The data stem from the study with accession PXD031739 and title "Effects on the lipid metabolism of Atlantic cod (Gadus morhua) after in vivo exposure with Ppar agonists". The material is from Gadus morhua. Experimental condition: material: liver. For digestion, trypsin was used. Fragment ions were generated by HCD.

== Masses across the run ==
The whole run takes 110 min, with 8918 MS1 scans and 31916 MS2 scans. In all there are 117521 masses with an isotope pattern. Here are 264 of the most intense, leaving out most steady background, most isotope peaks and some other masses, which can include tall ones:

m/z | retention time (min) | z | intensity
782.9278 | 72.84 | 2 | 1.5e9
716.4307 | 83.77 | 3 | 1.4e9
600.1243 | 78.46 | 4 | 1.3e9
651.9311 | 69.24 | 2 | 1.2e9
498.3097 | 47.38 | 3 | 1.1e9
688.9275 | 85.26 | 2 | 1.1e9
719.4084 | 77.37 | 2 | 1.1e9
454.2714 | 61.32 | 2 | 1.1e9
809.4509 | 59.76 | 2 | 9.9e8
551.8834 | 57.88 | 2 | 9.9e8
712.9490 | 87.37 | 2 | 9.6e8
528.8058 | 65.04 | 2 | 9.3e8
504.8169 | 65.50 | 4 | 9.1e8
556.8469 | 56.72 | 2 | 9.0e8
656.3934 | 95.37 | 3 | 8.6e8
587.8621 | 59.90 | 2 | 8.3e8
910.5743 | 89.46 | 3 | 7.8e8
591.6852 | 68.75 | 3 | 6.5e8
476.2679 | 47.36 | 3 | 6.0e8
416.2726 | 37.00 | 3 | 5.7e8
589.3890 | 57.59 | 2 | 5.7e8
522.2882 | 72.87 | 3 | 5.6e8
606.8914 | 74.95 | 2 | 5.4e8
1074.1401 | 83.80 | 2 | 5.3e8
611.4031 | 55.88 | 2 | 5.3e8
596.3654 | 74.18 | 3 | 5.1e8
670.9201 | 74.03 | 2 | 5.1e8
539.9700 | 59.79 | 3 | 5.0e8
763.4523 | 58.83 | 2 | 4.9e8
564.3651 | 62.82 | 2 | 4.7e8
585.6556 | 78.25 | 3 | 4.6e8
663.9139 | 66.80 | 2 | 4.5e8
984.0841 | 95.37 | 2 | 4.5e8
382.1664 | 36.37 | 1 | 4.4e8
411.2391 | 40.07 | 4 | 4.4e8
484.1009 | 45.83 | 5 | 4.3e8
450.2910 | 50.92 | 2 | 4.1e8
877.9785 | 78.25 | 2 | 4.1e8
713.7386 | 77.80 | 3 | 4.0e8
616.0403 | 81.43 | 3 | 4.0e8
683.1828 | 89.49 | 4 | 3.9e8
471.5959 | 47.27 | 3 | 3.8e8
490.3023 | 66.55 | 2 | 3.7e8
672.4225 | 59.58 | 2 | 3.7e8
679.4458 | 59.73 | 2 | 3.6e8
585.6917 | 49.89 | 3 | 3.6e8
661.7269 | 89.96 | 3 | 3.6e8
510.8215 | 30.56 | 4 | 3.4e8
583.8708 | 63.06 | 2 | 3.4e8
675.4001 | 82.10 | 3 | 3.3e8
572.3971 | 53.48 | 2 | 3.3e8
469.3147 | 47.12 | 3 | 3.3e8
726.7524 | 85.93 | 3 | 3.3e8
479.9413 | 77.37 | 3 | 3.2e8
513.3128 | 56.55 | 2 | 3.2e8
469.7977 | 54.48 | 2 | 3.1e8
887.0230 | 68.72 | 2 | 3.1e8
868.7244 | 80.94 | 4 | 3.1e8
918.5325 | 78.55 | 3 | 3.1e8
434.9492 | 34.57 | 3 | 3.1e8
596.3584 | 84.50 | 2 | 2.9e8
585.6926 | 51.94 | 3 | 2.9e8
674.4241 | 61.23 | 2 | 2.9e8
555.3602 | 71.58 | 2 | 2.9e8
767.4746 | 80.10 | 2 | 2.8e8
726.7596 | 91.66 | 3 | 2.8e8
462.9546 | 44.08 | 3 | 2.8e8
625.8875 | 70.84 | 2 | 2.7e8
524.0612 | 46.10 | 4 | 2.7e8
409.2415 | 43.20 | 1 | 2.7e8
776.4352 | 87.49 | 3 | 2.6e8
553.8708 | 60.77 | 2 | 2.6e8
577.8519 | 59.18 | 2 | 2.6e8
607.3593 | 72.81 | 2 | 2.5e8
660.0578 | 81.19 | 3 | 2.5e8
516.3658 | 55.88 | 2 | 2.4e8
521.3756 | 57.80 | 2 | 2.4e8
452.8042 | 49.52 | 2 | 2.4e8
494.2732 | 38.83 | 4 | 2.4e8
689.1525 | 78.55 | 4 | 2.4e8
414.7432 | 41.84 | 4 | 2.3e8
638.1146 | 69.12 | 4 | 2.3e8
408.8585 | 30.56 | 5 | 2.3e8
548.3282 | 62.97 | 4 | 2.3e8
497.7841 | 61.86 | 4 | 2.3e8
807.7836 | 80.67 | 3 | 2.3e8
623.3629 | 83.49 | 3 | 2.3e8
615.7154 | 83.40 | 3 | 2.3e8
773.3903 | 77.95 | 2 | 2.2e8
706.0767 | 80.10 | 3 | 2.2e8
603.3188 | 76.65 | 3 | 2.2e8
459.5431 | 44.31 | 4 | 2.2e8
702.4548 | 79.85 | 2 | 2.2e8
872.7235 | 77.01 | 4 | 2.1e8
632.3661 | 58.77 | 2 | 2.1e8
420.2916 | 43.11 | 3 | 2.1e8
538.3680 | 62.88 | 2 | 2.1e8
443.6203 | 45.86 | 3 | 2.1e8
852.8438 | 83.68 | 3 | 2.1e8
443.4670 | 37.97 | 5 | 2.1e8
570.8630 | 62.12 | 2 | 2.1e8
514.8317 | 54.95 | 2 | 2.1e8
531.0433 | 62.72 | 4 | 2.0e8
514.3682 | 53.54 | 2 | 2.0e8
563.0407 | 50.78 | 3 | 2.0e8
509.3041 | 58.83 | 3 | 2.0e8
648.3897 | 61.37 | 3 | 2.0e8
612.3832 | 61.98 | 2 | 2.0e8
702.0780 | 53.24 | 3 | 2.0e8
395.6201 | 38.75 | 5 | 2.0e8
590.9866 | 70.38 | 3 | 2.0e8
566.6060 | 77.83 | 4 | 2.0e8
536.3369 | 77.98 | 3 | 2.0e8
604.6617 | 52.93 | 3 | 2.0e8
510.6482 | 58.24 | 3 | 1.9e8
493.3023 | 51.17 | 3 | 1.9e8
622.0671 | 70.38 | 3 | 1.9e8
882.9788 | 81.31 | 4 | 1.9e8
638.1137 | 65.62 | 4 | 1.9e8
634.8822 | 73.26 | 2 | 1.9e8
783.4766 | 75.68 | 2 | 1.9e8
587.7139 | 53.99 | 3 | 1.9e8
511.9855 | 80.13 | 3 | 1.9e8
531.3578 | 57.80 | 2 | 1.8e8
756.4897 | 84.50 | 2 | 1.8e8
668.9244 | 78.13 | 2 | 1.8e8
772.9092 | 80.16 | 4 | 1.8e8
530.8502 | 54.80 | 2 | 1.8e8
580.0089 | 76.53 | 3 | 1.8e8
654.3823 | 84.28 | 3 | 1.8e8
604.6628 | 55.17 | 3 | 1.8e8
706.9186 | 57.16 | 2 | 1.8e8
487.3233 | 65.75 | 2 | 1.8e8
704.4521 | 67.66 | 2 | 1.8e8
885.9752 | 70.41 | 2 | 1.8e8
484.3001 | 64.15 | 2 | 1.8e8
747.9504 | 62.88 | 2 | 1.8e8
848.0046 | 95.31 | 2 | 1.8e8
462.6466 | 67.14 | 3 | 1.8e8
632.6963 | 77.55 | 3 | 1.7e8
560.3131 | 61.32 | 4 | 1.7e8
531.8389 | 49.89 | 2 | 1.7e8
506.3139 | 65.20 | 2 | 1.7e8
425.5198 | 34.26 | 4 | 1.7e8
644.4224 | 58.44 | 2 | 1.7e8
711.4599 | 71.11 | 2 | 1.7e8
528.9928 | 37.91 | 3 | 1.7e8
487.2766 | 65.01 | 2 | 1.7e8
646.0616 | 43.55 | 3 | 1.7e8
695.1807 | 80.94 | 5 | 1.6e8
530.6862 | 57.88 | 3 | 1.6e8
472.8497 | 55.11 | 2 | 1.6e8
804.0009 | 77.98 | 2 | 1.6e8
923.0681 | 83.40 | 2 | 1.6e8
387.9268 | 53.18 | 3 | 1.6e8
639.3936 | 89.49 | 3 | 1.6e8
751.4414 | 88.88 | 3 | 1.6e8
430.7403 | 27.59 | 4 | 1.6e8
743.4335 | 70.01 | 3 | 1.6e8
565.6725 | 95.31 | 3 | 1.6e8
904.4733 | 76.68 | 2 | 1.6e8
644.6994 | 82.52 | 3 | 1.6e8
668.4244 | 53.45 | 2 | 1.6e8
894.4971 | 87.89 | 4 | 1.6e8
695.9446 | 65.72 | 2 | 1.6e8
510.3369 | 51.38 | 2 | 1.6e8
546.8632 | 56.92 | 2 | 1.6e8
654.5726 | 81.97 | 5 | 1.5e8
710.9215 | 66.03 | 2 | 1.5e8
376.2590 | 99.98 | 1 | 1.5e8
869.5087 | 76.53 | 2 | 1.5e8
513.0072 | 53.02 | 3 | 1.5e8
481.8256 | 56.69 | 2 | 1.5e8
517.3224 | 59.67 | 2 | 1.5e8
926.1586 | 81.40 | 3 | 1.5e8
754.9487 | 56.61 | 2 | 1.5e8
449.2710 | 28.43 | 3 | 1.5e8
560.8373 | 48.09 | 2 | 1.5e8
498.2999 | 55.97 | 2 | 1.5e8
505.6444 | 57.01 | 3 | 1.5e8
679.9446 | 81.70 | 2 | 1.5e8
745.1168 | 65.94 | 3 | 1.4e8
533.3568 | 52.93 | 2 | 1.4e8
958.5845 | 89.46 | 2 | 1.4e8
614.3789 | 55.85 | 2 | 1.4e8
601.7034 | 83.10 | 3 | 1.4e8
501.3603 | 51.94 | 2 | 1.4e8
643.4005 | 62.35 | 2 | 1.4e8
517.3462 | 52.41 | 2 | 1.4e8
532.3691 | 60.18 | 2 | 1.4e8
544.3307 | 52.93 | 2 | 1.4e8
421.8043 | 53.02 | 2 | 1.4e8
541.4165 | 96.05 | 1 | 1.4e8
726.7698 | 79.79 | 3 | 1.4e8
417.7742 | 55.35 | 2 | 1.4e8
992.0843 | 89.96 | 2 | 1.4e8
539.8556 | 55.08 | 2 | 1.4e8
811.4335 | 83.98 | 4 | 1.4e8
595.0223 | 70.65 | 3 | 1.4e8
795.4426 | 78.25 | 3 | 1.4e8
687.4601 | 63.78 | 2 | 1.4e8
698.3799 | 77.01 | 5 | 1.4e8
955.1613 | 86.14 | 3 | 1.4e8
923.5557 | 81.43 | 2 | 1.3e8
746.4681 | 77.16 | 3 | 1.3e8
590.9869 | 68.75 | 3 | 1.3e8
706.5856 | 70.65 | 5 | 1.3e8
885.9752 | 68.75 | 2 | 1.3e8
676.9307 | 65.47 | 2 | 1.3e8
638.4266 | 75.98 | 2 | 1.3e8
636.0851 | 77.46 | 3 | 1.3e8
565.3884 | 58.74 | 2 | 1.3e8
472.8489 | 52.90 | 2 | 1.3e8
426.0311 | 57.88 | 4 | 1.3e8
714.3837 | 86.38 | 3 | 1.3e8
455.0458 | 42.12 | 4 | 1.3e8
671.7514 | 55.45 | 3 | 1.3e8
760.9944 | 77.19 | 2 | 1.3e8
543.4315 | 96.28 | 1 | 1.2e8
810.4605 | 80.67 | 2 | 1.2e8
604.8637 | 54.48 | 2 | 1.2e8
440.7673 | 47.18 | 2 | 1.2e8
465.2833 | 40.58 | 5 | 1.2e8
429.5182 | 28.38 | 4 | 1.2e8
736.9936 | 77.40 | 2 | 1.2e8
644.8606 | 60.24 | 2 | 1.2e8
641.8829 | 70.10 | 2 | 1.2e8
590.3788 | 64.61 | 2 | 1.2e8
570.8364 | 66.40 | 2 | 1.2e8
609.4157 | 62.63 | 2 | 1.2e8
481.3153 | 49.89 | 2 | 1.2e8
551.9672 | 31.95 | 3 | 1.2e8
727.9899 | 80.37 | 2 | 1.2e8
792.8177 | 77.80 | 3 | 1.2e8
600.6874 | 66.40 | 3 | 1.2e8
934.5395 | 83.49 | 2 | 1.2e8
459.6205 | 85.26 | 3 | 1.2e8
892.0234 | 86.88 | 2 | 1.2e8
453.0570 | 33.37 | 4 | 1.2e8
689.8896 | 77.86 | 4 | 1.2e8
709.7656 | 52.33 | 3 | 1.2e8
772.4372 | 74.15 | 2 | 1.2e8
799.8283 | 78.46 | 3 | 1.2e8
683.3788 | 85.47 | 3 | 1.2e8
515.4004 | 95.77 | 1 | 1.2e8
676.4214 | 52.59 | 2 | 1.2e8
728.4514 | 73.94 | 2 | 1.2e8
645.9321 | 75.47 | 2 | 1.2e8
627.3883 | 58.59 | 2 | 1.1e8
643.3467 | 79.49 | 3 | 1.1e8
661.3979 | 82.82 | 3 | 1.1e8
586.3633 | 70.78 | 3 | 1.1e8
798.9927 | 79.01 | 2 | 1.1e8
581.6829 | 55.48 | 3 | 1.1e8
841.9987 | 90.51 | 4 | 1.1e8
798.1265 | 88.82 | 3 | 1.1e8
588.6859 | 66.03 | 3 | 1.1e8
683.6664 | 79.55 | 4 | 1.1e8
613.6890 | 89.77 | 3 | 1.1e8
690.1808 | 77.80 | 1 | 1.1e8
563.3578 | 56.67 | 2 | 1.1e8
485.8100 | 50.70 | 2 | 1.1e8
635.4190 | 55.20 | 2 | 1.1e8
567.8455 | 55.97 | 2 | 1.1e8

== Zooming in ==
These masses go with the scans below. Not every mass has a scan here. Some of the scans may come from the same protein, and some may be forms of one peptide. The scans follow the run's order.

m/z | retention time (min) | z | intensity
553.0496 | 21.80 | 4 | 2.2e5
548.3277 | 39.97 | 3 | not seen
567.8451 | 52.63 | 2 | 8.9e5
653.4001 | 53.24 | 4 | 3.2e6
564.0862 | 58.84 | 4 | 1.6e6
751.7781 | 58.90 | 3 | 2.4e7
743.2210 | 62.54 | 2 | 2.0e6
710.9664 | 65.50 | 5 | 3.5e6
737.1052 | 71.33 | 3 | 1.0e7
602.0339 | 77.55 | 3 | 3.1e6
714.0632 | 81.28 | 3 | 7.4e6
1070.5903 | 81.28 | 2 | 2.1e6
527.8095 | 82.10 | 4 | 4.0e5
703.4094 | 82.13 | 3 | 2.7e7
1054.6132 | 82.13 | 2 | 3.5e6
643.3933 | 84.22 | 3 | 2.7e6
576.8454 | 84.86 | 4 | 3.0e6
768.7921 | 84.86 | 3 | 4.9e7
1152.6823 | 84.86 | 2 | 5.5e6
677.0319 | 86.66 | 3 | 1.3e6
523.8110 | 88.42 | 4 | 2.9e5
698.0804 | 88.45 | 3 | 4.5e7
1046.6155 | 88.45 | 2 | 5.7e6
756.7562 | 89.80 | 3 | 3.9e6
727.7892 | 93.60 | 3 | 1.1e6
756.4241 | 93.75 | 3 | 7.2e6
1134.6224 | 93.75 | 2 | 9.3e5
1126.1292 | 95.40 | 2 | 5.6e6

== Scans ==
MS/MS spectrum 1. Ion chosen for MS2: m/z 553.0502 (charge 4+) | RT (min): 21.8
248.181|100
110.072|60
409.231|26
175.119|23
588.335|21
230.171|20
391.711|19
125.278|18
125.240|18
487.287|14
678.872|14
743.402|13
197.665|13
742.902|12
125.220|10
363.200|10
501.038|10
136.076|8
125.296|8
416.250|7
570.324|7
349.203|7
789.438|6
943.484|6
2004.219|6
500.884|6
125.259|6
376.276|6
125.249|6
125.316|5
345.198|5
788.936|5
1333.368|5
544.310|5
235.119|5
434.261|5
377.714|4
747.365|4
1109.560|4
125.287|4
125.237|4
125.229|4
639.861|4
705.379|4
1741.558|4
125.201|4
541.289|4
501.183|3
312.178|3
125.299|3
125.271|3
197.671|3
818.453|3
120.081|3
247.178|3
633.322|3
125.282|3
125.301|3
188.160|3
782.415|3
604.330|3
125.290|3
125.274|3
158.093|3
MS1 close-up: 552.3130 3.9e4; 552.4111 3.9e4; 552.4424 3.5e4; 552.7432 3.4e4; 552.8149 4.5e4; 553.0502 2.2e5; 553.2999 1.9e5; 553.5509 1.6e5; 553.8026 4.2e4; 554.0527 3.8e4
Leading candidate: unidentified

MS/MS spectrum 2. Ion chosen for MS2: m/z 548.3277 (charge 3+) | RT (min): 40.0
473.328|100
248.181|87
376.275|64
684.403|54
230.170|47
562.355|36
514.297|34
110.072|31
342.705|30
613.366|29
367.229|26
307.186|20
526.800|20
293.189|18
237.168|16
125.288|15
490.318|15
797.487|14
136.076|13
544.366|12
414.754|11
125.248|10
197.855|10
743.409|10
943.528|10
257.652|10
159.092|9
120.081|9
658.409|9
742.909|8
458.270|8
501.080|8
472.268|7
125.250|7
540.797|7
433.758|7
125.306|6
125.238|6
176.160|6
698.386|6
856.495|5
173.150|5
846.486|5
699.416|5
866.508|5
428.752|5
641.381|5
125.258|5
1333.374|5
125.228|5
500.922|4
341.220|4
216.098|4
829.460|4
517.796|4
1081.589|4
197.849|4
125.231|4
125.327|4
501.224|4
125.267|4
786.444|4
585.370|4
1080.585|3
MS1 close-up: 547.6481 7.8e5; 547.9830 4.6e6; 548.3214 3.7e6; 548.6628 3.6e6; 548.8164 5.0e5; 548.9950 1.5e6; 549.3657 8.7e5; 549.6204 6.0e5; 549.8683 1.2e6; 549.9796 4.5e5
Leading candidate: (tmt)-HFVALSTNAPK(tmt)
Confidence: 99%
Source protein: Glucose-6-phosphate isomerase (GPI, A0A8C5FH89)
Marked peaks: 110.07 H immonium, 120.08 F immonium, 216.10 internal TN, 230.17 cleaved tag, 237.17 y2^2, 257.65 b2^2, 307.19 b3^2, 342.71 b4^2, 367.23 b1, 376.28 y1, 433.76 b6-18^2, 473.33 y2, 514.30 b2, 544.37 y3, 585.37 a3, 613.37 b3, 641.38 y4-17, 658.41 y4, 684.40 b4, 797.49 b5, 829.46 y6-17, 846.49 y6, 866.51 b6-18, 1081.59 b8-18

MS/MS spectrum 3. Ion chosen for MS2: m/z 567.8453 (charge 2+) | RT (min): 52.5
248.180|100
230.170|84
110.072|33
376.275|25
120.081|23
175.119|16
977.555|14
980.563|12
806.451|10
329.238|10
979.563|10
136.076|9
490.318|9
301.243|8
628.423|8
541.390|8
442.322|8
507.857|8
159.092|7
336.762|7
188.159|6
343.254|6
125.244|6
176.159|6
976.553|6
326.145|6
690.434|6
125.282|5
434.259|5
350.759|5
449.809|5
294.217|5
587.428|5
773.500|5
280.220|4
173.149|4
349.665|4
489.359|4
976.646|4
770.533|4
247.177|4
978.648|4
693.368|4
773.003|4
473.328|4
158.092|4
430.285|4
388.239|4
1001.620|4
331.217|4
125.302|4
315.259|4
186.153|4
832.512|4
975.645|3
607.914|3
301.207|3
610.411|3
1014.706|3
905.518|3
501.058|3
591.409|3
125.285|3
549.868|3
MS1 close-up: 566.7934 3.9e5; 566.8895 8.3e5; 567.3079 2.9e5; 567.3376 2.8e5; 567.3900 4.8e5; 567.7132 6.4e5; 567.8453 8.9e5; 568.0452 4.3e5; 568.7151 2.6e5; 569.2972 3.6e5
Leading candidate: (tmt)-VIVSFGQR
Confidence: 80%
Source protein: Trafficking protein particle complex subunit (trappc4, A0A8C4ZHE3), if the peptide is right
Marked peaks: 120.08 F immonium, 158.09 y1-17, 175.12 y1, 230.17 cleaved tag, 301.24 a1, 329.24 b1, 442.32 b2, 541.39 b3, 610.41 b4-18, 628.42 b4, 693.37 y6, 806.45 y7, 832.51 b6

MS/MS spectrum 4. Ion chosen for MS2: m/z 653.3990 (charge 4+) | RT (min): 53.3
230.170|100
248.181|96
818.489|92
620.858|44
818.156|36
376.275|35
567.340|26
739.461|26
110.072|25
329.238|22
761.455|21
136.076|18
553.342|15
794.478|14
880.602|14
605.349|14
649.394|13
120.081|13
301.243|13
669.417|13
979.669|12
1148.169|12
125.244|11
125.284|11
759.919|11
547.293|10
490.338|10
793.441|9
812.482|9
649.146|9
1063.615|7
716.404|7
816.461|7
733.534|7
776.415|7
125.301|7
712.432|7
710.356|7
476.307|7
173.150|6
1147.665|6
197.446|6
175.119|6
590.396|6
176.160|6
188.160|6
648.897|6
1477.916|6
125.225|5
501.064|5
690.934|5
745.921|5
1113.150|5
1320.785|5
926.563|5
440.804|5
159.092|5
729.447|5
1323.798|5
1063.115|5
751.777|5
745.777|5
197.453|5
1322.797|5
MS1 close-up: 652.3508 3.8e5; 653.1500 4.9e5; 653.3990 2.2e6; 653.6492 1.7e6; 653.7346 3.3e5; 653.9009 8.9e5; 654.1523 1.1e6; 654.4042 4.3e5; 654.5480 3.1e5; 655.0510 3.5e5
Leading candidate: (tmt)-VFEGNK(tmt)PSNSIVFK(tmt)K(tmt)
Confidence: 99%
Source protein: Glucose-6-phosphate isomerase (GPI, A0A8C5FH89)
Marked peaks: 120.08 F immonium, 230.17 cleaved tag, 301.24 a1, 329.24 b1, 376.28 y1, 440.80 y3^2, 476.31 b2, 490.34 y4^2, 567.34 b6^2, 590.40 y6^2, 605.35 b3, 648.90 p-18^4, 649.15 p-17^4, 649.39 p-17^4 13C, 669.42 y12^3, 690.93 y8^2, 712.43 y13^3, 716.40 b9^2, 733.53 y2, 739.46 y9^2, 745.78 b14^3, 759.92 b10^2, 761.46 y14^3, 776.42 b5, 816.46 b11^2, 880.60 y3, 979.67 y4, 1477.92 y9

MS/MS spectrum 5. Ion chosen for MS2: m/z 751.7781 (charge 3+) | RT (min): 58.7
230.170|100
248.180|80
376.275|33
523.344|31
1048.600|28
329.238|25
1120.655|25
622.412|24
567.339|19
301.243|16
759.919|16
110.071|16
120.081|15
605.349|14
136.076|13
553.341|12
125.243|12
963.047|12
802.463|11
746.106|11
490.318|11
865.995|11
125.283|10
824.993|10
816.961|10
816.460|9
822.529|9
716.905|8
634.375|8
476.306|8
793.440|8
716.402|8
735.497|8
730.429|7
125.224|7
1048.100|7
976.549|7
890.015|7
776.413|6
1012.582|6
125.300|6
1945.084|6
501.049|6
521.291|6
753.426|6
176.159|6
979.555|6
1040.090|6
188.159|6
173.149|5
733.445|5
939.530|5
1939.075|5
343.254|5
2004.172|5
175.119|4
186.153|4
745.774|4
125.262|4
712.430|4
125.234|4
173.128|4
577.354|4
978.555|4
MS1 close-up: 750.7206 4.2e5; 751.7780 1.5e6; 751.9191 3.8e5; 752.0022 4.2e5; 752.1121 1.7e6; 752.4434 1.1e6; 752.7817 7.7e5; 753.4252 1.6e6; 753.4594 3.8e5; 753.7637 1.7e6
Relative to scan 4, this peptide measures about 357.25 Da lighter. Shared peaks include scan 4's b2, b3, b5, b6^2, b9^2, b10^2, b11^2 and y1. Shifted by that mass: scan 4's y3 to 523.34 (y2 here), y4 to 622.41 (y3 here), y9 to 1120.66 (y8 here).
Leading candidate: (tmt)-VFEGNK(tmt)PSNSIVFK(tmt)
Confidence: 99%
Source protein: Glucose-6-phosphate isomerase (GPI, A0A8C5FH89)
Marked peaks: 120.08 F immonium, 230.17 cleaved tag, 301.24 a1, 329.24 b1, 376.28 y1, 476.31 b2, 523.34 y2, 567.34 b6^2, 577.35 a3, 605.35 b3, 622.41 y3, 716.40 b9^2, 716.91 b9^2 13C, 735.50 y4, 745.77 p-18^3, 746.11 p-17^3, 759.92 b10^2, 776.41 b5, 816.46 b11^2, 816.96 b11^2 13C, 822.53 y5, 824.99 y11^2, 866.00 b12^2, 939.53 b13^2, 963.05 y13^2, 1120.66 y8

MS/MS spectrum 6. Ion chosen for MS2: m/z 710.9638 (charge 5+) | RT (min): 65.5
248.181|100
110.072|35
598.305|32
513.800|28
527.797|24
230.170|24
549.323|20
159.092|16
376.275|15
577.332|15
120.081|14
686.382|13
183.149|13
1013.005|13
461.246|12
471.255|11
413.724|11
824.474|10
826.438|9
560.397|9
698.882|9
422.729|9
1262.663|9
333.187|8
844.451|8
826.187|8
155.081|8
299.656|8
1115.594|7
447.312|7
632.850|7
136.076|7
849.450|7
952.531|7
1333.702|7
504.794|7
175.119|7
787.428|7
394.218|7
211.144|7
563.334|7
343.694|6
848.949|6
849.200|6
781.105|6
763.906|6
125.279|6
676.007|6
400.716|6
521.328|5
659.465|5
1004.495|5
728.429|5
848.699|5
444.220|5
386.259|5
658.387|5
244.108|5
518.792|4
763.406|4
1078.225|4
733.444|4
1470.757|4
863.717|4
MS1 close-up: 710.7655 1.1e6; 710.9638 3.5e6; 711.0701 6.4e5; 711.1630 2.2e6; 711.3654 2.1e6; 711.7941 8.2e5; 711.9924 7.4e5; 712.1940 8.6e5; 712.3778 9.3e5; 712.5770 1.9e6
Leading candidate: (tmt)-VGYHTGPIVWGEPGTNGQHAFYQLIHQGTR as its M+1 isotope
Confidence: 90%
Not ruled out: (tmt)-VGYHTGPIVWGEPGTN(deam)GQHAFYQLIHQGTR - 5%
Source protein: Glucose-6-phosphate isomerase (GPI, A0A8C5FH89)
Marked peaks for the first candidate: 110.07 H immonium, 120.08 F immonium, 136.08 Y immonium, 155.08 internal GP, 159.09 W immonium, 175.12 y1, 183.15 internal PI-28, 211.14 internal PI, 230.17 cleaved tag, 244.11 internal WG, 299.66 y5^2, 333.19 y3, 343.69 b4^2, 386.26 b2, 394.22 b5^2, 413.72 b6-18^2, 422.73 b6^2, 444.22 y4-17, 461.25 y4, 471.26 b7^2, 518.79 b8-18^2, 521.33 a3, 527.80 b8^2, 549.32 b3, 577.33 b9^2, 598.31 y5, 658.39 a4, 686.38 b4, 698.88 b11^2, 763.41 b12^2, 763.91 b12^2 13C, 787.43 b5, 824.47 y7, 826.44 b6-18, 844.45 b6, 952.53 y8, 1004.50 y18-17^2, 1013.01 y18^2, 1115.59 y9, 1262.66 y10, 1333.70 y11, 1470.76 y12

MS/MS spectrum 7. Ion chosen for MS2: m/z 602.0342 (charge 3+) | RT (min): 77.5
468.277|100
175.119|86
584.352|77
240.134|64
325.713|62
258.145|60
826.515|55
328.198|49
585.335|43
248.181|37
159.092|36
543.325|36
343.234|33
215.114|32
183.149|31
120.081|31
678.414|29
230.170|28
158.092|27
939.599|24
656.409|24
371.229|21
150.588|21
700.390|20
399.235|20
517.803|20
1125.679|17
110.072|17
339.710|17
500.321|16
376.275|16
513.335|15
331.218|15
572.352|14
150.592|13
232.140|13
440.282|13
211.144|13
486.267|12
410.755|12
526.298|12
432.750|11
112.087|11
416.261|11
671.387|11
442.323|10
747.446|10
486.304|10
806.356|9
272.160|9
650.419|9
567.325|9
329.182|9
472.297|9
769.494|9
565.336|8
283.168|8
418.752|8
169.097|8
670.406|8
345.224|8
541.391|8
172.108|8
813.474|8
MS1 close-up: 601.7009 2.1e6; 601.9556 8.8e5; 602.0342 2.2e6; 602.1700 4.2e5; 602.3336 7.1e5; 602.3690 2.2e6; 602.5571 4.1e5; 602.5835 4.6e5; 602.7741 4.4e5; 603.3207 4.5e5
Leading candidate: (tmt)-THPLWLGLLGPTLR as its M+1 isotope
Confidence: 99%
Source protein: Coagulation factor V (A0A8C5FCR1)
Marked peaks: 110.07 H immonium, 112.09 R-17 immonium, 158.09 y1-17, 159.09 W immonium, 175.12 y1, 230.17 cleaved tag, 283.17 b3^2, 331.22 b1, 339.71 b4^2, 432.75 b5^2, 440.28 a2, 468.28 b2, 486.30 y4, 517.80 b7^2, 526.30 y5-17, 543.33 y5, 565.34 b3, 567.33 internal PLWLG, 650.42 a4, 656.41 y6, 678.41 b4, 769.49 y7, 826.52 y8, 939.60 y9, 1125.68 y10

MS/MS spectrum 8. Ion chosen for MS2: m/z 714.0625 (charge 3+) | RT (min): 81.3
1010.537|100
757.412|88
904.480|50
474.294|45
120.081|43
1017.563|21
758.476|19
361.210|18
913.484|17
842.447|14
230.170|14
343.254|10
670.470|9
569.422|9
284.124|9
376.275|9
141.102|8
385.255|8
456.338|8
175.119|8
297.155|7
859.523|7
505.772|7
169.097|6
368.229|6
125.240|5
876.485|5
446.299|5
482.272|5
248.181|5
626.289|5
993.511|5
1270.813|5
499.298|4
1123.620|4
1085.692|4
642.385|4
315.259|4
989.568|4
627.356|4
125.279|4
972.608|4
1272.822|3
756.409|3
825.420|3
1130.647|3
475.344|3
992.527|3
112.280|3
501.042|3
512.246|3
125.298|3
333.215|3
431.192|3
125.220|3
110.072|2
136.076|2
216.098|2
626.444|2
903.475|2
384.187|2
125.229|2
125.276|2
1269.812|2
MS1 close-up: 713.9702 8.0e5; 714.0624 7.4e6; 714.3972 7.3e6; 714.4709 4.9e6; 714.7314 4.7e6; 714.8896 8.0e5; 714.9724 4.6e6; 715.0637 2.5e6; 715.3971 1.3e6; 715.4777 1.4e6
Leading candidate: (tmt)-MIPADFLIPAQSQNPIR
Confidence: 99%
Source protein: Glucose-6-phosphate isomerase (GPI, A0A8C5FH89)
Marked peaks: 120.08 F immonium, 141.10 internal PA-28, 169.10 internal PA, 175.12 y1, 216.10 internal QS, 230.17 cleaved tag, 284.12 internal PAD, 297.16 internal PAQ, 333.22 a1, 361.21 b1, 368.23 y3-17, 384.19 internal PAQS, 385.26 y3, 431.19 internal PADF, 446.30 a2, 474.29 b2, 482.27 y4-17, 499.30 y4, 505.77 y9^2, 512.25 internal PAQSQ, 626.29 internal PAQSQN, 627.36 y5, 642.39 b4, 757.41 b5, 825.42 y7-17, 842.45 y7, 876.49 a6, 904.48 b6, 913.48 y8, 989.57 a7, 992.53 y9-18, 993.51 y9-17, 1010.54 y9, 1017.56 b7, 1123.62 y10, 1130.65 b8
Likely co-fragmented peptide: (tmt)-LLLTPWVK(tmt) (2+), giving 376.28 y1, 456.34 b2, 475.34 y2, 569.42 b3, 670.47 b4, 758.48 y4, 859.52 y5, 972.61 y6, 1085.69 y7

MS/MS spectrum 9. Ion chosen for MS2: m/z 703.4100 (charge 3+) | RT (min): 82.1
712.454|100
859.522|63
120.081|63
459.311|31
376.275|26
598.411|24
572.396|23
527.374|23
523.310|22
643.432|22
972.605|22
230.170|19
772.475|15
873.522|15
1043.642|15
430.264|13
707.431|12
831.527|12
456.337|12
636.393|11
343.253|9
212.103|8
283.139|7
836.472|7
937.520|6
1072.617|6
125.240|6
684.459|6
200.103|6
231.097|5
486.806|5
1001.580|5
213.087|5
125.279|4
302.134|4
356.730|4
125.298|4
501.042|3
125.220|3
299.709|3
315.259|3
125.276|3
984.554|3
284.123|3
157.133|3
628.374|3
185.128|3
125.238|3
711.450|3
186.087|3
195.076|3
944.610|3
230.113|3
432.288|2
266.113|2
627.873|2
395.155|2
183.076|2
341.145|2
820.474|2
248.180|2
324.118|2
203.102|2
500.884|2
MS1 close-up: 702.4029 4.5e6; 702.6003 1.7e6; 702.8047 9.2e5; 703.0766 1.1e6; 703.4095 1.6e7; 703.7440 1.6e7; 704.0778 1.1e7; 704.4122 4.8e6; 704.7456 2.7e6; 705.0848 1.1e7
Leading candidate: (tmt)-ILAANFLAQTEALM(ox)K(tmt)
Confidence: 99%
Source protein: Glucose-6-phosphate isomerase (GPI, A0A8C5FH89)
Marked peaks: 120.08 F immonium, 157.13 internal LA-28, 185.13 internal LA, 186.09 internal AN, 200.10 internal AQ, 203.10 internal TE-28, 212.10 internal QT-18, 213.09 internal TE-18, 230.11 internal QT, 230.17 cleaved tag, 231.10 internal TE, 284.12 internal TEA-18, 302.13 internal TEA, 315.26 a1, 343.25 b1, 376.28 y1, 456.34 b2, 459.31 y2-64, 523.31 y2, 527.37 b3, 572.40 y3-64, 598.41 b4, 636.39 y3, 643.43 y4-64, 684.46 a5, 707.43 y4, 712.45 b5, 772.48 y5-64, 831.53 a6, 836.47 y5, 859.52 b6, 873.52 y6-64, 937.52 y6, 944.61 a7, 972.61 b7, 1001.58 y7-64, 1043.64 b8, 1072.62 y8-64

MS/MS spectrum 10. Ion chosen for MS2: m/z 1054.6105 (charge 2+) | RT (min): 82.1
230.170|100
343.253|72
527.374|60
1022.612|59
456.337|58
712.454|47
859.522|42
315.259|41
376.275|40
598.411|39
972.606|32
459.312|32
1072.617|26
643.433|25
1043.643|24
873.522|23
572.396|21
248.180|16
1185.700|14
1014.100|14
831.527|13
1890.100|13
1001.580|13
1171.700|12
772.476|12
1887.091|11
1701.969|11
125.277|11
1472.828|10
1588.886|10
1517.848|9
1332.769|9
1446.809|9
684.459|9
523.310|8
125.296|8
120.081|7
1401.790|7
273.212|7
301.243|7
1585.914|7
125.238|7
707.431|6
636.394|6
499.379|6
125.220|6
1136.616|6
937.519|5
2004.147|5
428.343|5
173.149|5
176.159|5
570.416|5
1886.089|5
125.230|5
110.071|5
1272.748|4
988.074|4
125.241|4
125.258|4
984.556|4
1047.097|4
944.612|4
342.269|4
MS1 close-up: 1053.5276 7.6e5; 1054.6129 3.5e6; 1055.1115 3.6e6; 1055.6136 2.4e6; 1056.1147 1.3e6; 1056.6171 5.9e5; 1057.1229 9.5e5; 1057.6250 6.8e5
Same neutral mass as scan 9, at another charge and at about the same time. Recurring here: scan 9's b6, b7, b8, y1, y2, y3, y4 and y6.
Leading candidate: (tmt)-ILAANFLAQTEALM(ox)K(tmt)
Confidence: 99%
Source protein: Glucose-6-phosphate isomerase (GPI, A0A8C5FH89)
Marked peaks: 120.08 F immonium, 230.17 cleaved tag, 315.26 a1, 343.25 b1, 376.28 y1, 428.34 a2, 456.34 b2, 459.31 y2-64, 499.38 a3, 523.31 y2, 527.37 b3, 570.42 a4, 572.40 y3-64, 598.41 b4, 636.39 y3, 643.43 y4-64, 684.46 a5, 707.43 y4, 712.45 b5, 772.48 y5-64, 831.53 a6, 859.52 b6, 873.52 y6-64, 937.52 y6, 944.61 a7, 972.61 b7, 1001.58 y7-64, 1022.61 p-64^2, 1043.64 b8, 1072.62 y8-64, 1136.62 y8, 1171.70 b9, 1185.70 y9-64, 1272.75 b10, 1332.77 y10-64, 1401.79 b11, 1446.81 y11-64, 1472.83 b12, 1517.85 y12-64, 1585.91 b13, 1588.89 y13-64, 1701.97 y14-64

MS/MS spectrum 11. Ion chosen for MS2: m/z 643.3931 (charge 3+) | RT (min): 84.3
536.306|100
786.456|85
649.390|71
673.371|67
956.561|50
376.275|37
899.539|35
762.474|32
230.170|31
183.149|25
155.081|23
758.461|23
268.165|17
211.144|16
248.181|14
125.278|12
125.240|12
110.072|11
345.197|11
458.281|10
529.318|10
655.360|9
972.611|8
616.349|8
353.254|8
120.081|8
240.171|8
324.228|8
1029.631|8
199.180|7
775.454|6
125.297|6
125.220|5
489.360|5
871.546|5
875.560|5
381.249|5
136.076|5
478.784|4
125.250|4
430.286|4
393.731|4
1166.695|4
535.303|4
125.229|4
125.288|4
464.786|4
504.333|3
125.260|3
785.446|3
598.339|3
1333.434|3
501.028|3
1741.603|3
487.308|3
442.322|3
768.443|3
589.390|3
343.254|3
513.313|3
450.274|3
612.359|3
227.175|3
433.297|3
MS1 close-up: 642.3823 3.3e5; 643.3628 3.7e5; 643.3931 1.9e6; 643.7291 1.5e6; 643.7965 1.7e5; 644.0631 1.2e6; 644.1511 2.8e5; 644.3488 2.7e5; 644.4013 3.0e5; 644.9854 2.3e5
Leading candidate: (tmt)-DIASGLIGPLLIC(cam)K(tmt)
Confidence: 99%
Source protein: Coagulation factor V (A0A8C5FCR1)
Marked peaks: 155.08 internal GP, 183.15 internal PL-28, 199.18 internal LI-28, 211.14 internal PL, 227.18 internal LI, 230.17 cleaved tag, 268.17 internal IGP, 324.23 internal PLL, 345.20 b1, 376.28 y1, 381.25 internal LIGP, 430.29 a2, 458.28 b2, 529.32 b3, 536.31 y2, 598.34 b4-18, 616.35 b4, 649.39 y3, 655.36 b5-18, 673.37 b5, 758.46 a6, 762.47 y4, 768.44 b6-18, 786.46 b6, 871.55 a7, 875.56 y5, 899.54 b7, 956.56 b8, 972.61 y6, 1029.63 y7, 1166.70 b10

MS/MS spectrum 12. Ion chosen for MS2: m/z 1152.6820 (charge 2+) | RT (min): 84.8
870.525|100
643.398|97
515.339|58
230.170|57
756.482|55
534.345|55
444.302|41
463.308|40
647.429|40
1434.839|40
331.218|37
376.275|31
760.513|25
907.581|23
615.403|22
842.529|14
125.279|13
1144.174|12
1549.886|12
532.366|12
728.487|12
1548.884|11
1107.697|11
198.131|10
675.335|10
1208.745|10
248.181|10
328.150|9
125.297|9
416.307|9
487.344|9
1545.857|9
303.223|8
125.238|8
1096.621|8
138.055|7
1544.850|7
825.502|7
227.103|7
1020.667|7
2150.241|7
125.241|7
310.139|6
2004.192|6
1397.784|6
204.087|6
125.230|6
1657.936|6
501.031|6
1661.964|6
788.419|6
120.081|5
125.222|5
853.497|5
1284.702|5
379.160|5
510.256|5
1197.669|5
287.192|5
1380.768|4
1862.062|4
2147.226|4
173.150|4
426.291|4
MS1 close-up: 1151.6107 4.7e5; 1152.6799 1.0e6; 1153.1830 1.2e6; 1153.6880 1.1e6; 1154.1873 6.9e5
Leading candidate: (tmt)-TLAQLNPETSLFIIASK(tmt)
Confidence: 99%
Source protein: Glucose-6-phosphate isomerase (GPI, A0A8C5FH89)
Marked peaks: 120.08 F immonium, 227.10 internal PE, 230.17 cleaved tag, 303.22 a1, 310.14 internal PET-18, 328.15 internal PET, 331.22 b1, 376.28 y1, 416.31 a2, 426.29 b2-18, 444.30 b2, 463.31 y2, 487.34 a3, 515.34 b3, 534.35 y3, 615.40 a4, 643.40 b4, 647.43 y4, 675.34 internal PETSLF, 728.49 a5, 756.48 b5, 760.51 y5, 842.53 a6, 853.50 b6-17, 870.53 b6, 907.58 y6, 1020.67 y7, 1096.62 b8, 1107.70 y8, 1144.17 p-17^2, 1197.67 b9, 1208.75 y9, 1284.70 b10, 1380.77 b11-17, 1397.78 b11, 1434.84 y11, 1544.85 b12, 1545.86 b12 13C, 1548.88 y12, 1549.89 y12 13C, 1657.94 b13, 1661.96 y13

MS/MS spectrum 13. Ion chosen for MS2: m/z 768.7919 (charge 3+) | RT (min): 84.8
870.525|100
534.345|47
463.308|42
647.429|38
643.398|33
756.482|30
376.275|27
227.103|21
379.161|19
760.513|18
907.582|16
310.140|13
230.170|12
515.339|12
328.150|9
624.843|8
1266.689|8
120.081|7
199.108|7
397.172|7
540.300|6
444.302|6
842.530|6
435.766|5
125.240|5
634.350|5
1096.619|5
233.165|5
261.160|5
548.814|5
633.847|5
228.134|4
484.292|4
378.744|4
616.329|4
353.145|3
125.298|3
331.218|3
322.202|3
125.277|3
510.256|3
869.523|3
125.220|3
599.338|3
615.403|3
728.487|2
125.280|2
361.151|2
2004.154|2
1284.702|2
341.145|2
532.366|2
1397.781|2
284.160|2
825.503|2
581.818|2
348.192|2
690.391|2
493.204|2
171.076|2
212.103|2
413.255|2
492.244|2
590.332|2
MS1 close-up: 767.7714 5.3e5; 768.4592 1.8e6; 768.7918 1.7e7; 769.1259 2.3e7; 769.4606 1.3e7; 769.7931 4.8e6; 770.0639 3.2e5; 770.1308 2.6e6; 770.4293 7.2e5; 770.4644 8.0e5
Same neutral mass as scan 12, in a different charge state and at about the same time. The peaks in common include scan 12's b10, b11, y1, y2, y3, y4, y5 and y6.
Leading candidate: (tmt)-TLAQLNPETSLFIIASK(tmt)
Confidence: 99%
Source protein: Glucose-6-phosphate isomerase (GPI, A0A8C5FH89)
Marked peaks: 120.08 F immonium, 199.11 internal PE-28, 212.10 internal NP, 227.10 internal PE, 228.13 internal LN, 230.17 cleaved tag, 233.17 internal LF-28, 261.16 internal LF, 310.14 internal PET-18, 328.15 internal PET, 331.22 b1, 341.15 internal NPE, 348.19 internal SLF, 376.28 y1, 444.30 b2, 463.31 y2, 515.34 b3, 534.35 y3, 615.40 a4, 643.40 b4, 647.43 y4, 728.49 a5, 756.48 b5, 760.51 y5, 842.53 a6, 870.53 b6, 907.58 y6, 1096.62 b8, 1266.69 b10-18, 1284.70 b10, 1397.78 b11

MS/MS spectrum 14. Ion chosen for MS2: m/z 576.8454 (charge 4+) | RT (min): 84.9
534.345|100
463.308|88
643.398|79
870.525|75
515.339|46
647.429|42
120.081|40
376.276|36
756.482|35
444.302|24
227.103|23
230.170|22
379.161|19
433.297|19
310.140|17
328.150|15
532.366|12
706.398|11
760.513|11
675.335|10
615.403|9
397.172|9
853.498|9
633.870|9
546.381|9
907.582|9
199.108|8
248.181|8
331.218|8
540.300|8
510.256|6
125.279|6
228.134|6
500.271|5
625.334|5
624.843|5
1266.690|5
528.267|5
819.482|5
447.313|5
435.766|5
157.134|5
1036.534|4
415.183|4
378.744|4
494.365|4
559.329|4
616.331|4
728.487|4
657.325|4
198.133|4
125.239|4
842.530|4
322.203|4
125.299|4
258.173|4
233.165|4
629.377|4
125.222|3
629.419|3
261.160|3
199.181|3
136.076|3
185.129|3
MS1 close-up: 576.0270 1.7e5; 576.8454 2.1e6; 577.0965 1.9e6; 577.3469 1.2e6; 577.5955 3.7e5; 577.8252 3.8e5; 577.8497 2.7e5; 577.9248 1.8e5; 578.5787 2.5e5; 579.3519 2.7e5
Same neutral mass as scan 13, in a different charge state and at about the same time. The peaks in common include scan 13's b5, b6, y1, y2, y3, y4, y5 and y6.
Leading candidate: (tmt)-TLAQLNPETSLFIIASK(tmt)
Confidence: 99%
Source protein: Glucose-6-phosphate isomerase (GPI, A0A8C5FH89)
Marked peaks: 120.08 F immonium, 157.13 internal LA-28, 185.13 internal LA, 199.11 internal PE-28, 227.10 internal PE, 228.13 internal LN, 230.17 cleaved tag, 233.17 internal LF-28, 261.16 internal LF, 310.14 internal PET-18, 328.15 internal PET, 331.22 b1, 376.28 y1, 415.18 internal PETS, 444.30 b2, 463.31 y2, 515.34 b3, 528.27 internal PETSL, 534.35 y3, 615.40 a4, 629.42 y4-18, 643.40 b4, 647.43 y4, 675.34 internal PETSLF, 728.49 a5, 756.48 b5, 760.51 y5, 842.53 a6, 853.50 b6-17, 870.53 b6, 907.58 y6, 1266.69 b10-18
Likely co-fragmented peptide: (tmt)-DLTFLC(cam)GFIGK(tmt) (3+), giving 433.30 y2, 546.38 y3, 559.33 b3, 706.40 b4, 819.48 b5, 1036.53 b7

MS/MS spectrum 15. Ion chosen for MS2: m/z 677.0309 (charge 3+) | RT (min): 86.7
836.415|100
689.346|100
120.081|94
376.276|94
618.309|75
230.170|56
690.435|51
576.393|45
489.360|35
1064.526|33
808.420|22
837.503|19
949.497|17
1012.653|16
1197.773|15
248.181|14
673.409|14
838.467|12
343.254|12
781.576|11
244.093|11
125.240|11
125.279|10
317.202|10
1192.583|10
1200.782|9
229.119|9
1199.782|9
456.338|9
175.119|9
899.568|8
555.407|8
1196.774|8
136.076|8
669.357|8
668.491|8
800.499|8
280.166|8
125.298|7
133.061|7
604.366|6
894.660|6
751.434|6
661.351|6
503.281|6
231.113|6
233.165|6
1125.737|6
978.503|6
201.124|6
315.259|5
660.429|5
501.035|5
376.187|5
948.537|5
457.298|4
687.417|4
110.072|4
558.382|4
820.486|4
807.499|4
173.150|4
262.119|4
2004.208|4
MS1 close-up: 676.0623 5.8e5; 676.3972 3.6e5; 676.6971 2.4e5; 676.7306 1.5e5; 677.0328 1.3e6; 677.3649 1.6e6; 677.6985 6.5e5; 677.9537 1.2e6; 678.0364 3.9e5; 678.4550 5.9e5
Leading candidate: (tmt)-SWDAFLDQFNSLK(tmt)
Confidence: 99%
Source protein: Coagulation factor V (A0A8C5FCR1)
Marked peaks: 120.08 F immonium, 201.12 internal SL, 229.12 internal LD, 230.17 cleaved tag, 244.09 internal DQ, 262.12 internal FN, 317.20 b1, 376.19 internal FLD, 376.28 y1, 489.36 y2, 503.28 b2, 558.38 y3-18, 576.39 y3, 618.31 b3, 661.35 a4, 673.41 y4-17, 689.35 b4, 690.44 y4, 808.42 a5, 836.42 b5, 837.50 y5, 948.54 y6-17, 949.50 b6, 1064.53 b7, 1192.58 b8
Likely co-fragmented peptide: (tmt)-LLVILLQASR (2+), giving 175.12 y1, 456.34 b2, 555.41 b3, 668.49 b4, 687.42 y6, 781.58 b5, 800.50 y7, 894.66 b6, 899.57 y8, 1012.65 y9

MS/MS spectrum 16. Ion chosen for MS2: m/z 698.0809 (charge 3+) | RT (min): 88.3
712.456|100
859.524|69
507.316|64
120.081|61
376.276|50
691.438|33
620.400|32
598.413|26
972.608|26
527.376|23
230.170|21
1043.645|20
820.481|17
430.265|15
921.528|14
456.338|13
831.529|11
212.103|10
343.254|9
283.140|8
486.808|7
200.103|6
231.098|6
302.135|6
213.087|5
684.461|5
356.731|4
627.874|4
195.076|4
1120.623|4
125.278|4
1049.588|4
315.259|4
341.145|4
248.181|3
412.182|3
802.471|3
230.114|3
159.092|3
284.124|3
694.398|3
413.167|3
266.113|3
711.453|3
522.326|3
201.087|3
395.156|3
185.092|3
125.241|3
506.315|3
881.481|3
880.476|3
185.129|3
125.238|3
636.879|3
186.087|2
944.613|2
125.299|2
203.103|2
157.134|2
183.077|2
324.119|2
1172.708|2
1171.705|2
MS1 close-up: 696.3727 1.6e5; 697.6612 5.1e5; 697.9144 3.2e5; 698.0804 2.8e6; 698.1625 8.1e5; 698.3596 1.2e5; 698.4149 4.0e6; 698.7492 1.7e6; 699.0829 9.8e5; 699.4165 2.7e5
Compared with scan 10, this peptide measures about 15.99 Da lighter. Shared peaks include that scan's b3, b4, b5, b6, b7, b8, b9 and y1. Moved by the same mass: that scan's y2 to 507.32, y3 to 620.40, y4 to 691.44, y6 to 921.53, y8 to 1120.62.
Leading candidate: (tmt)-ILAANFLAQTEALMK(tmt)
Confidence: 99%
Source protein: Glucose-6-phosphate isomerase (GPI, A0A8C5FH89)
Marked peaks: 120.08 F immonium, 157.13 internal LA-28, 183.08 internal EA-18, 185.13 internal LA, 186.09 internal AN, 200.10 internal AQ, 201.09 internal EA, 203.10 internal TE-28, 212.10 internal QT-18, 213.09 internal TE-18, 230.11 internal QT, 230.17 cleaved tag, 231.10 internal TE, 284.12 internal TEA-18, 302.14 internal TEA, 315.26 a1, 343.25 b1, 376.28 y1, 456.34 b2, 507.32 y2, 527.38 b3, 598.41 b4, 620.40 y3, 684.46 a5, 691.44 y4, 712.46 b5, 802.47 y5-18, 820.48 y5, 831.53 a6, 859.52 b6, 921.53 y6, 944.61 a7, 972.61 b7, 1043.65 b8, 1049.59 y7, 1120.62 y8, 1171.71 b9, 1172.71 b9 13C

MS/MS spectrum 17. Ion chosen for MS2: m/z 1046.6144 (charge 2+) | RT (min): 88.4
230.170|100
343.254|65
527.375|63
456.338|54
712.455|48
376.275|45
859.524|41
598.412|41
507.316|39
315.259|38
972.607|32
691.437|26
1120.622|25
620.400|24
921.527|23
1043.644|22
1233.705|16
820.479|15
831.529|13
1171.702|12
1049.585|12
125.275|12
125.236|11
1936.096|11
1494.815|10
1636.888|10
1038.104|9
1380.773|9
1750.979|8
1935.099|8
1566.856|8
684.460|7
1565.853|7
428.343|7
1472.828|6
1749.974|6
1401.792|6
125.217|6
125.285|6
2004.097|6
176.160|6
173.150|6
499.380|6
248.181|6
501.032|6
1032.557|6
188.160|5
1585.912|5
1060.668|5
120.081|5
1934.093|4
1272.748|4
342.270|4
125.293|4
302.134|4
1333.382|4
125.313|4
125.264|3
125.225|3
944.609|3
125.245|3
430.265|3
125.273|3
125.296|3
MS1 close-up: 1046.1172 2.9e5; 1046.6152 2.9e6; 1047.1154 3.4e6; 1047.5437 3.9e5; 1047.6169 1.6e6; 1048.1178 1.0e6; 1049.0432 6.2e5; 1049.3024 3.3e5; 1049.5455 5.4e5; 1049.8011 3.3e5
Same neutral mass as scan 16, in a different charge state and at about the same time. Shared peaks include that scan's y1, y2, y3, y4, y5, y6, y7 and y8.
Leading candidate: (tmt)-ILAANFLAQTEALMK(tmt)
Confidence: 99%
Source protein: Glucose-6-phosphate isomerase (GPI, A0A8C5FH89)
Marked peaks: 120.08 F immonium, 230.17 cleaved tag, 302.13 internal TEA, 315.26 a1, 343.25 b1, 376.28 y1, 428.34 a2, 456.34 b2, 499.38 a3, 507.32 y2, 527.38 b3, 598.41 b4, 620.40 y3, 684.46 a5, 691.44 y4, 712.46 b5, 820.48 y5, 831.53 a6, 859.52 b6, 921.53 y6, 944.61 a7, 972.61 b7, 1032.56 y7-17, 1038.10 p-17^2, 1043.64 b8, 1049.59 y7, 1120.62 y8, 1171.70 b9, 1233.71 y9, 1272.75 b10, 1380.77 y10, 1401.79 b11, 1472.83 b12, 1494.82 y11, 1565.85 y12, 1566.86 y12 13C, 1585.91 b13, 1636.89 y13, 1749.97 y14, 1750.98 y14 13C

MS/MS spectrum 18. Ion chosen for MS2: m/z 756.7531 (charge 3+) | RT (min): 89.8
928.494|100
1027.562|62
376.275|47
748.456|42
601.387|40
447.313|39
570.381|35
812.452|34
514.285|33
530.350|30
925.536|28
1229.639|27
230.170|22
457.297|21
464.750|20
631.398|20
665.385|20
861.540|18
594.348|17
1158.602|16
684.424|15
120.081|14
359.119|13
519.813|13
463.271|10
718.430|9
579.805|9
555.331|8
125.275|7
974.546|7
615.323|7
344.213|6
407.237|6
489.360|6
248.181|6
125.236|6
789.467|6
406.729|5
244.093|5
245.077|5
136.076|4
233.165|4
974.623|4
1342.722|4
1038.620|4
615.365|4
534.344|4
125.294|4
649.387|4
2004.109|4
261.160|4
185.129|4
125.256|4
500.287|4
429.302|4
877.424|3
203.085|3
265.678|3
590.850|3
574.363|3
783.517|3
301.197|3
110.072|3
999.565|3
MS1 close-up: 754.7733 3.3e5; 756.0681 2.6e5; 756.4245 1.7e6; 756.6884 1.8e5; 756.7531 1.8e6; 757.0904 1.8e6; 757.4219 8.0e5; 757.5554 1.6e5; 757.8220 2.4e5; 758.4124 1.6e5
Leading candidate: (tmt)-NIINEDVMAILFAM(ox)AK(tmt) as its M+1 isotope
Confidence: 99%
Source protein: Glucose-6-phosphate isomerase (GPI, A0A8C5FH89)
Marked peaks: 120.08 F immonium, 185.13 internal AI, 203.09 internal MA, 230.17 cleaved tag, 233.17 internal LF-28, 244.09 internal NE, 245.08 internal ED, 261.16 internal LF, 344.21 b1, 359.12 internal NED, 376.28 y1, 406.73 y5^2, 429.30 a2, 447.31 y2, 457.30 b2, 463.27 y6^2, 519.81 y7^2, 530.35 y3-64, 555.33 y8^2, 570.38 b3, 594.35 y3, 601.39 y4-64, 665.39 y4, 684.42 b4, 748.46 y5-64, 812.45 y5, 861.54 y6-64, 925.54 y6, 928.49 b6, 974.62 y7-64, 999.57 a7, 1027.56 b7, 1038.62 y7, 1158.60 b8, 1229.64 b9, 1342.72 b10

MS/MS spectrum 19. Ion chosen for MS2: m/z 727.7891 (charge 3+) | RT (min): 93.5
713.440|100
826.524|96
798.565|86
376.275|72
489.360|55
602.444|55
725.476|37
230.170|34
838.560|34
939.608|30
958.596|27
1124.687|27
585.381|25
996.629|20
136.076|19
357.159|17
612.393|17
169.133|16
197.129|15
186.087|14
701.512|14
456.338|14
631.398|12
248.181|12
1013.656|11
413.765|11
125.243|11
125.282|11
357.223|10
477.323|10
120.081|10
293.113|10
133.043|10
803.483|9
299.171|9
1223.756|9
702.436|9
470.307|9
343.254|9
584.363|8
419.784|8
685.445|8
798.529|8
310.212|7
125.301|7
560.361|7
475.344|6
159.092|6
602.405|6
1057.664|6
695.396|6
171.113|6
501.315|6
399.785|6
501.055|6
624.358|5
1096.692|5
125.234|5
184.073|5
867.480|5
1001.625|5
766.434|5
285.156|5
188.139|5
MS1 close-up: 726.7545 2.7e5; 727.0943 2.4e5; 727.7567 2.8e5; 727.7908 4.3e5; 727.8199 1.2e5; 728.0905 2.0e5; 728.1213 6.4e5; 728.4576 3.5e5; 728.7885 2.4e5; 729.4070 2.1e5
Leading candidate: (tmt)-LLEQILGQVC(cam)PVLLK(tmt)
Confidence: 99%
Source protein: Caspase-8 (LOC115533114, A0A8C5CIF9)
Marked peaks: 133.04 C(cam) immonium, 169.13 internal PV-28, 171.11 internal LG, 186.09 internal GQ, 197.13 internal PV, 230.17 cleaved tag, 285.16 internal GQV, 299.17 internal LGQ, 310.21 internal PVL, 343.25 b1, 357.16 internal VC(cam)P, 376.28 y1, 399.79 y5^2, 456.34 b2, 489.36 y2, 585.38 b3, 602.44 y3, 685.45 a4, 701.51 y4, 713.44 b4, 798.53 a5, 798.57 y5, 826.52 b5, 939.61 b6, 958.60 y6, 996.63 b7, 1057.66 y7, 1096.69 a8, 1124.69 b8, 1223.76 b9

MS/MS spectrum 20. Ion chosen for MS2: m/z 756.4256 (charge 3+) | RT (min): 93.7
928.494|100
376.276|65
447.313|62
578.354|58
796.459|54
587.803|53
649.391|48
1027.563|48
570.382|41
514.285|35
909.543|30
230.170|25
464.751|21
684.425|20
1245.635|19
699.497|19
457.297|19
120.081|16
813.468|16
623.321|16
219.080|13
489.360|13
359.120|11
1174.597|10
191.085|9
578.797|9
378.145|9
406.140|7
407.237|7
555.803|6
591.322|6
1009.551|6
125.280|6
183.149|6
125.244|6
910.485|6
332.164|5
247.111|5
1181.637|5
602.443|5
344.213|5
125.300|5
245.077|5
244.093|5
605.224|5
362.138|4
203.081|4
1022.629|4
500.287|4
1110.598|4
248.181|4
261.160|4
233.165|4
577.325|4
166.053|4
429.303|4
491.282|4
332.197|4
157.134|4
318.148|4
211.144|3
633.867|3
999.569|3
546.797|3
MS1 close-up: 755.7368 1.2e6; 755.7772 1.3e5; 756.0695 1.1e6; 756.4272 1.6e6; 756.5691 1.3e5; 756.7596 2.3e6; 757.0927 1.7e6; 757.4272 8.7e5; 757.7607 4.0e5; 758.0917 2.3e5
Leading candidate: (tmt)-NIINEDVM(ox)AILFAMAK(tmt)
Confidence: 99%
Source protein: Glucose-6-phosphate isomerase (GPI, A0A8C5FH89)
Marked peaks: 120.08 F immonium, 191.09 internal M(ox)A-28, 219.08 internal M(ox)A, 230.17 cleaved tag, 233.17 internal LF-28, 244.09 internal NE, 245.08 internal ED, 247.11 internal VM(ox), 261.16 internal LF, 318.15 internal VM(ox)A, 332.16 internal M(ox)AI, 332.20 internal LFA, 344.21 b1, 359.12 internal NED, 362.14 internal DVM(ox), 376.28 y1, 429.30 a2, 447.31 y2, 457.30 b2, 570.38 b3, 578.35 y3, 649.39 y4, 684.43 b4, 796.46 y5, 813.47 b5, 909.54 y6, 910.49 b6-18, 928.49 b6, 999.57 a7, 1009.55 b7-18, 1022.63 y7, 1027.56 b7, 1110.60 b8-64, 1174.60 b8, 1181.64 b9-64, 1245.64 b9

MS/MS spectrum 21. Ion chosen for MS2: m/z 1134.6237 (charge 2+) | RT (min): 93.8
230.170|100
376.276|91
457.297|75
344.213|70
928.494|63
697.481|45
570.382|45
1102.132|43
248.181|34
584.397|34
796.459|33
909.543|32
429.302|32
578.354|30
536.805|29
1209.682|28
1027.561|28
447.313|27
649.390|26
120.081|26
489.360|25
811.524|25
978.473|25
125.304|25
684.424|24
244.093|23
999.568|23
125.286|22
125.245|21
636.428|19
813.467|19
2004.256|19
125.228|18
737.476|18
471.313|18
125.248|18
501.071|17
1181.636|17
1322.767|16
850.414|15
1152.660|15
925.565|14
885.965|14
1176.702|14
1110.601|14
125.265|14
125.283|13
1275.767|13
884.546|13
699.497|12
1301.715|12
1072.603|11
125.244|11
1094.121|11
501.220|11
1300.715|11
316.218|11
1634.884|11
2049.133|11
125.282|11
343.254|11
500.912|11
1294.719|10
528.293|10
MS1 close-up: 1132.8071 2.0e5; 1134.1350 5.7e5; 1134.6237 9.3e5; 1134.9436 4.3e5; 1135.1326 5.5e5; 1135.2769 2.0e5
Leading candidate: (tmt)-NIINEDVM(ox)AILFAMAK(tmt) as its M+1 isotope
Confidence: 90%
Source protein: Glucose-6-phosphate isomerase (GPI, A0A8C5FH89)
Marked peaks: 120.08 F immonium, 230.17 cleaved tag, 244.09 internal NE, 316.22 a1, 344.21 b1, 376.28 y1, 429.30 a2, 447.31 y2, 457.30 b2, 570.38 b3, 578.35 y3, 649.39 y4, 684.42 b4, 796.46 y5, 813.47 b5, 909.54 y6, 928.49 b6, 999.57 a7, 1027.56 b7, 1102.13 p-64^2, 1110.60 b8-64, 1176.70 y9-64, 1181.64 b9-64, 1275.77 y10-64, 1294.72 b10-64

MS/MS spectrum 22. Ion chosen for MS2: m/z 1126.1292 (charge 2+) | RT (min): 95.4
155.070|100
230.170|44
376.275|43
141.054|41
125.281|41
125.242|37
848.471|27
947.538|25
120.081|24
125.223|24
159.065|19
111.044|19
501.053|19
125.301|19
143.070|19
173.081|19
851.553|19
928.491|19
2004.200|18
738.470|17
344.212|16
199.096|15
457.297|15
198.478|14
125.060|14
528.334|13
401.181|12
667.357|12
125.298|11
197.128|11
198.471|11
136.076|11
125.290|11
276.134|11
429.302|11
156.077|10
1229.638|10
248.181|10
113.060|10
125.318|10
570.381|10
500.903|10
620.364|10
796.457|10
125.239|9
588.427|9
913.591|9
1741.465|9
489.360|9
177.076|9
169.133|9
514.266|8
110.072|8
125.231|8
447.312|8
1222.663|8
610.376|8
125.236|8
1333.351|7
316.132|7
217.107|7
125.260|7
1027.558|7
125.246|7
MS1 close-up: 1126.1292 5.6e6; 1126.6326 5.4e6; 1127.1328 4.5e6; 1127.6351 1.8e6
Relative to scan 20, the neutral mass is about 16.01 Da lighter. The peaks in common include scan 20's b1, b2, b3, b6, b7, y1, y2 and y5. Shifted by that mass: scan 20's b9 to 1229.64.
Leading candidate: (tmt)-NIINEDVMAILFAMAK(tmt)
Confidence: 99%
Source protein: Glucose-6-phosphate isomerase (GPI, A0A8C5FH89)
Marked peaks: 120.08 F immonium, 230.17 cleaved tag, 344.21 b1, 376.28 y1, 429.30 a2, 447.31 y2, 457.30 b2, 570.38 b3, 796.46 y5, 928.49 b6, 1027.56 b7, 1229.64 b9

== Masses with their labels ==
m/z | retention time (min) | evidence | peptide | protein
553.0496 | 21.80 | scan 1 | no label | -
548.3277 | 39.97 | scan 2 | (tmt)-HFVALSTNAPK(tmt) | GPI
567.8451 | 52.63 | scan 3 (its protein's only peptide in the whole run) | (tmt)-VIVSFGQR (uncertain) | trappc4, if the peptide is right (rests on one peptide)
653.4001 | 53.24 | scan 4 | (tmt)-VFEGNK(tmt)PSNSIVFK(tmt)K(tmt) | GPI
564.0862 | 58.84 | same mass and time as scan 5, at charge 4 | (tmt)-VFEGNK(tmt)PSNSIVFK(tmt) | GPI
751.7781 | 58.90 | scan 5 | (tmt)-VFEGNK(tmt)PSNSIVFK(tmt) | GPI
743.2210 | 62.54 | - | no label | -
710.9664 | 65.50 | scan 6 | (tmt)-VGYHTGPIVWGEPGTNGQHAFYQLIHQGTR as its M+1 isotope | GPI
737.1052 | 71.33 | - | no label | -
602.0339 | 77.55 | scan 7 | (tmt)-THPLWLGLLGPTLR as its M+1 isotope | Coagulation factor V (A0A8C5FCR1)
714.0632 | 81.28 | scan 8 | (tmt)-MIPADFLIPAQSQNPIR | GPI
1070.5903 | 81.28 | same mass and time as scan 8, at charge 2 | (tmt)-MIPADFLIPAQSQNPIR | GPI
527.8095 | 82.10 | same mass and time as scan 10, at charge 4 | (tmt)-ILAANFLAQTEALM(ox)K(tmt) | GPI
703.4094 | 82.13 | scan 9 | (tmt)-ILAANFLAQTEALM(ox)K(tmt) | GPI
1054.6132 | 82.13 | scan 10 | (tmt)-ILAANFLAQTEALM(ox)K(tmt) | GPI
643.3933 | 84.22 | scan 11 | (tmt)-DIASGLIGPLLIC(cam)K(tmt) | Coagulation factor V (A0A8C5FCR1)
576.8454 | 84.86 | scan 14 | (tmt)-TLAQLNPETSLFIIASK(tmt) | GPI
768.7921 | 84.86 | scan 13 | (tmt)-TLAQLNPETSLFIIASK(tmt) | GPI
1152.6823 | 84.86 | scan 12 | (tmt)-TLAQLNPETSLFIIASK(tmt) | GPI
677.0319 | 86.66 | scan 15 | (tmt)-SWDAFLDQFNSLK(tmt) | Coagulation factor V (A0A8C5FCR1)
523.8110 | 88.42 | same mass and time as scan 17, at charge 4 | (tmt)-ILAANFLAQTEALMK(tmt) | GPI
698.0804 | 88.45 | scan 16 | (tmt)-ILAANFLAQTEALMK(tmt) | GPI
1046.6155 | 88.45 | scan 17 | (tmt)-ILAANFLAQTEALMK(tmt) | GPI
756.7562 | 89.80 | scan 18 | (tmt)-NIINEDVMAILFAM(ox)AK(tmt) as its M+1 isotope | GPI
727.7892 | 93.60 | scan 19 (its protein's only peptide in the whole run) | (tmt)-LLEQILGQVC(cam)PVLLK(tmt) | Caspase-8 (A0A8C5CIF9) (rests on one peptide)
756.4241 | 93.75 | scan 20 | (tmt)-NIINEDVM(ox)AILFAMAK(tmt) | GPI
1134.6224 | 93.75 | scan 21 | (tmt)-NIINEDVM(ox)AILFAMAK(tmt) as its M+1 isotope | GPI
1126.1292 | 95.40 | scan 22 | (tmt)-NIINEDVMAILFAMAK(tmt) | GPI

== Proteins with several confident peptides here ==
- Scans 2, 4, 5, 6, 8, 9, 10, 12, 13, 14, 16, 17, 18, 20, 21 and 22: 8 peptides of Glucose-6-phosphate isomerase (GPI, A0A8C5FH89). These scans cover residues 57-72, 194-210, 251-261, 380-426, 433-447 and 476-490 of its 563 residues.
- Scans 7, 11 and 15: 3 peptides of Coagulation factor V (A0A8C5FCR1). These scans cover residues 77-90, 516-529 and 1173-1185 of its 2063 residues.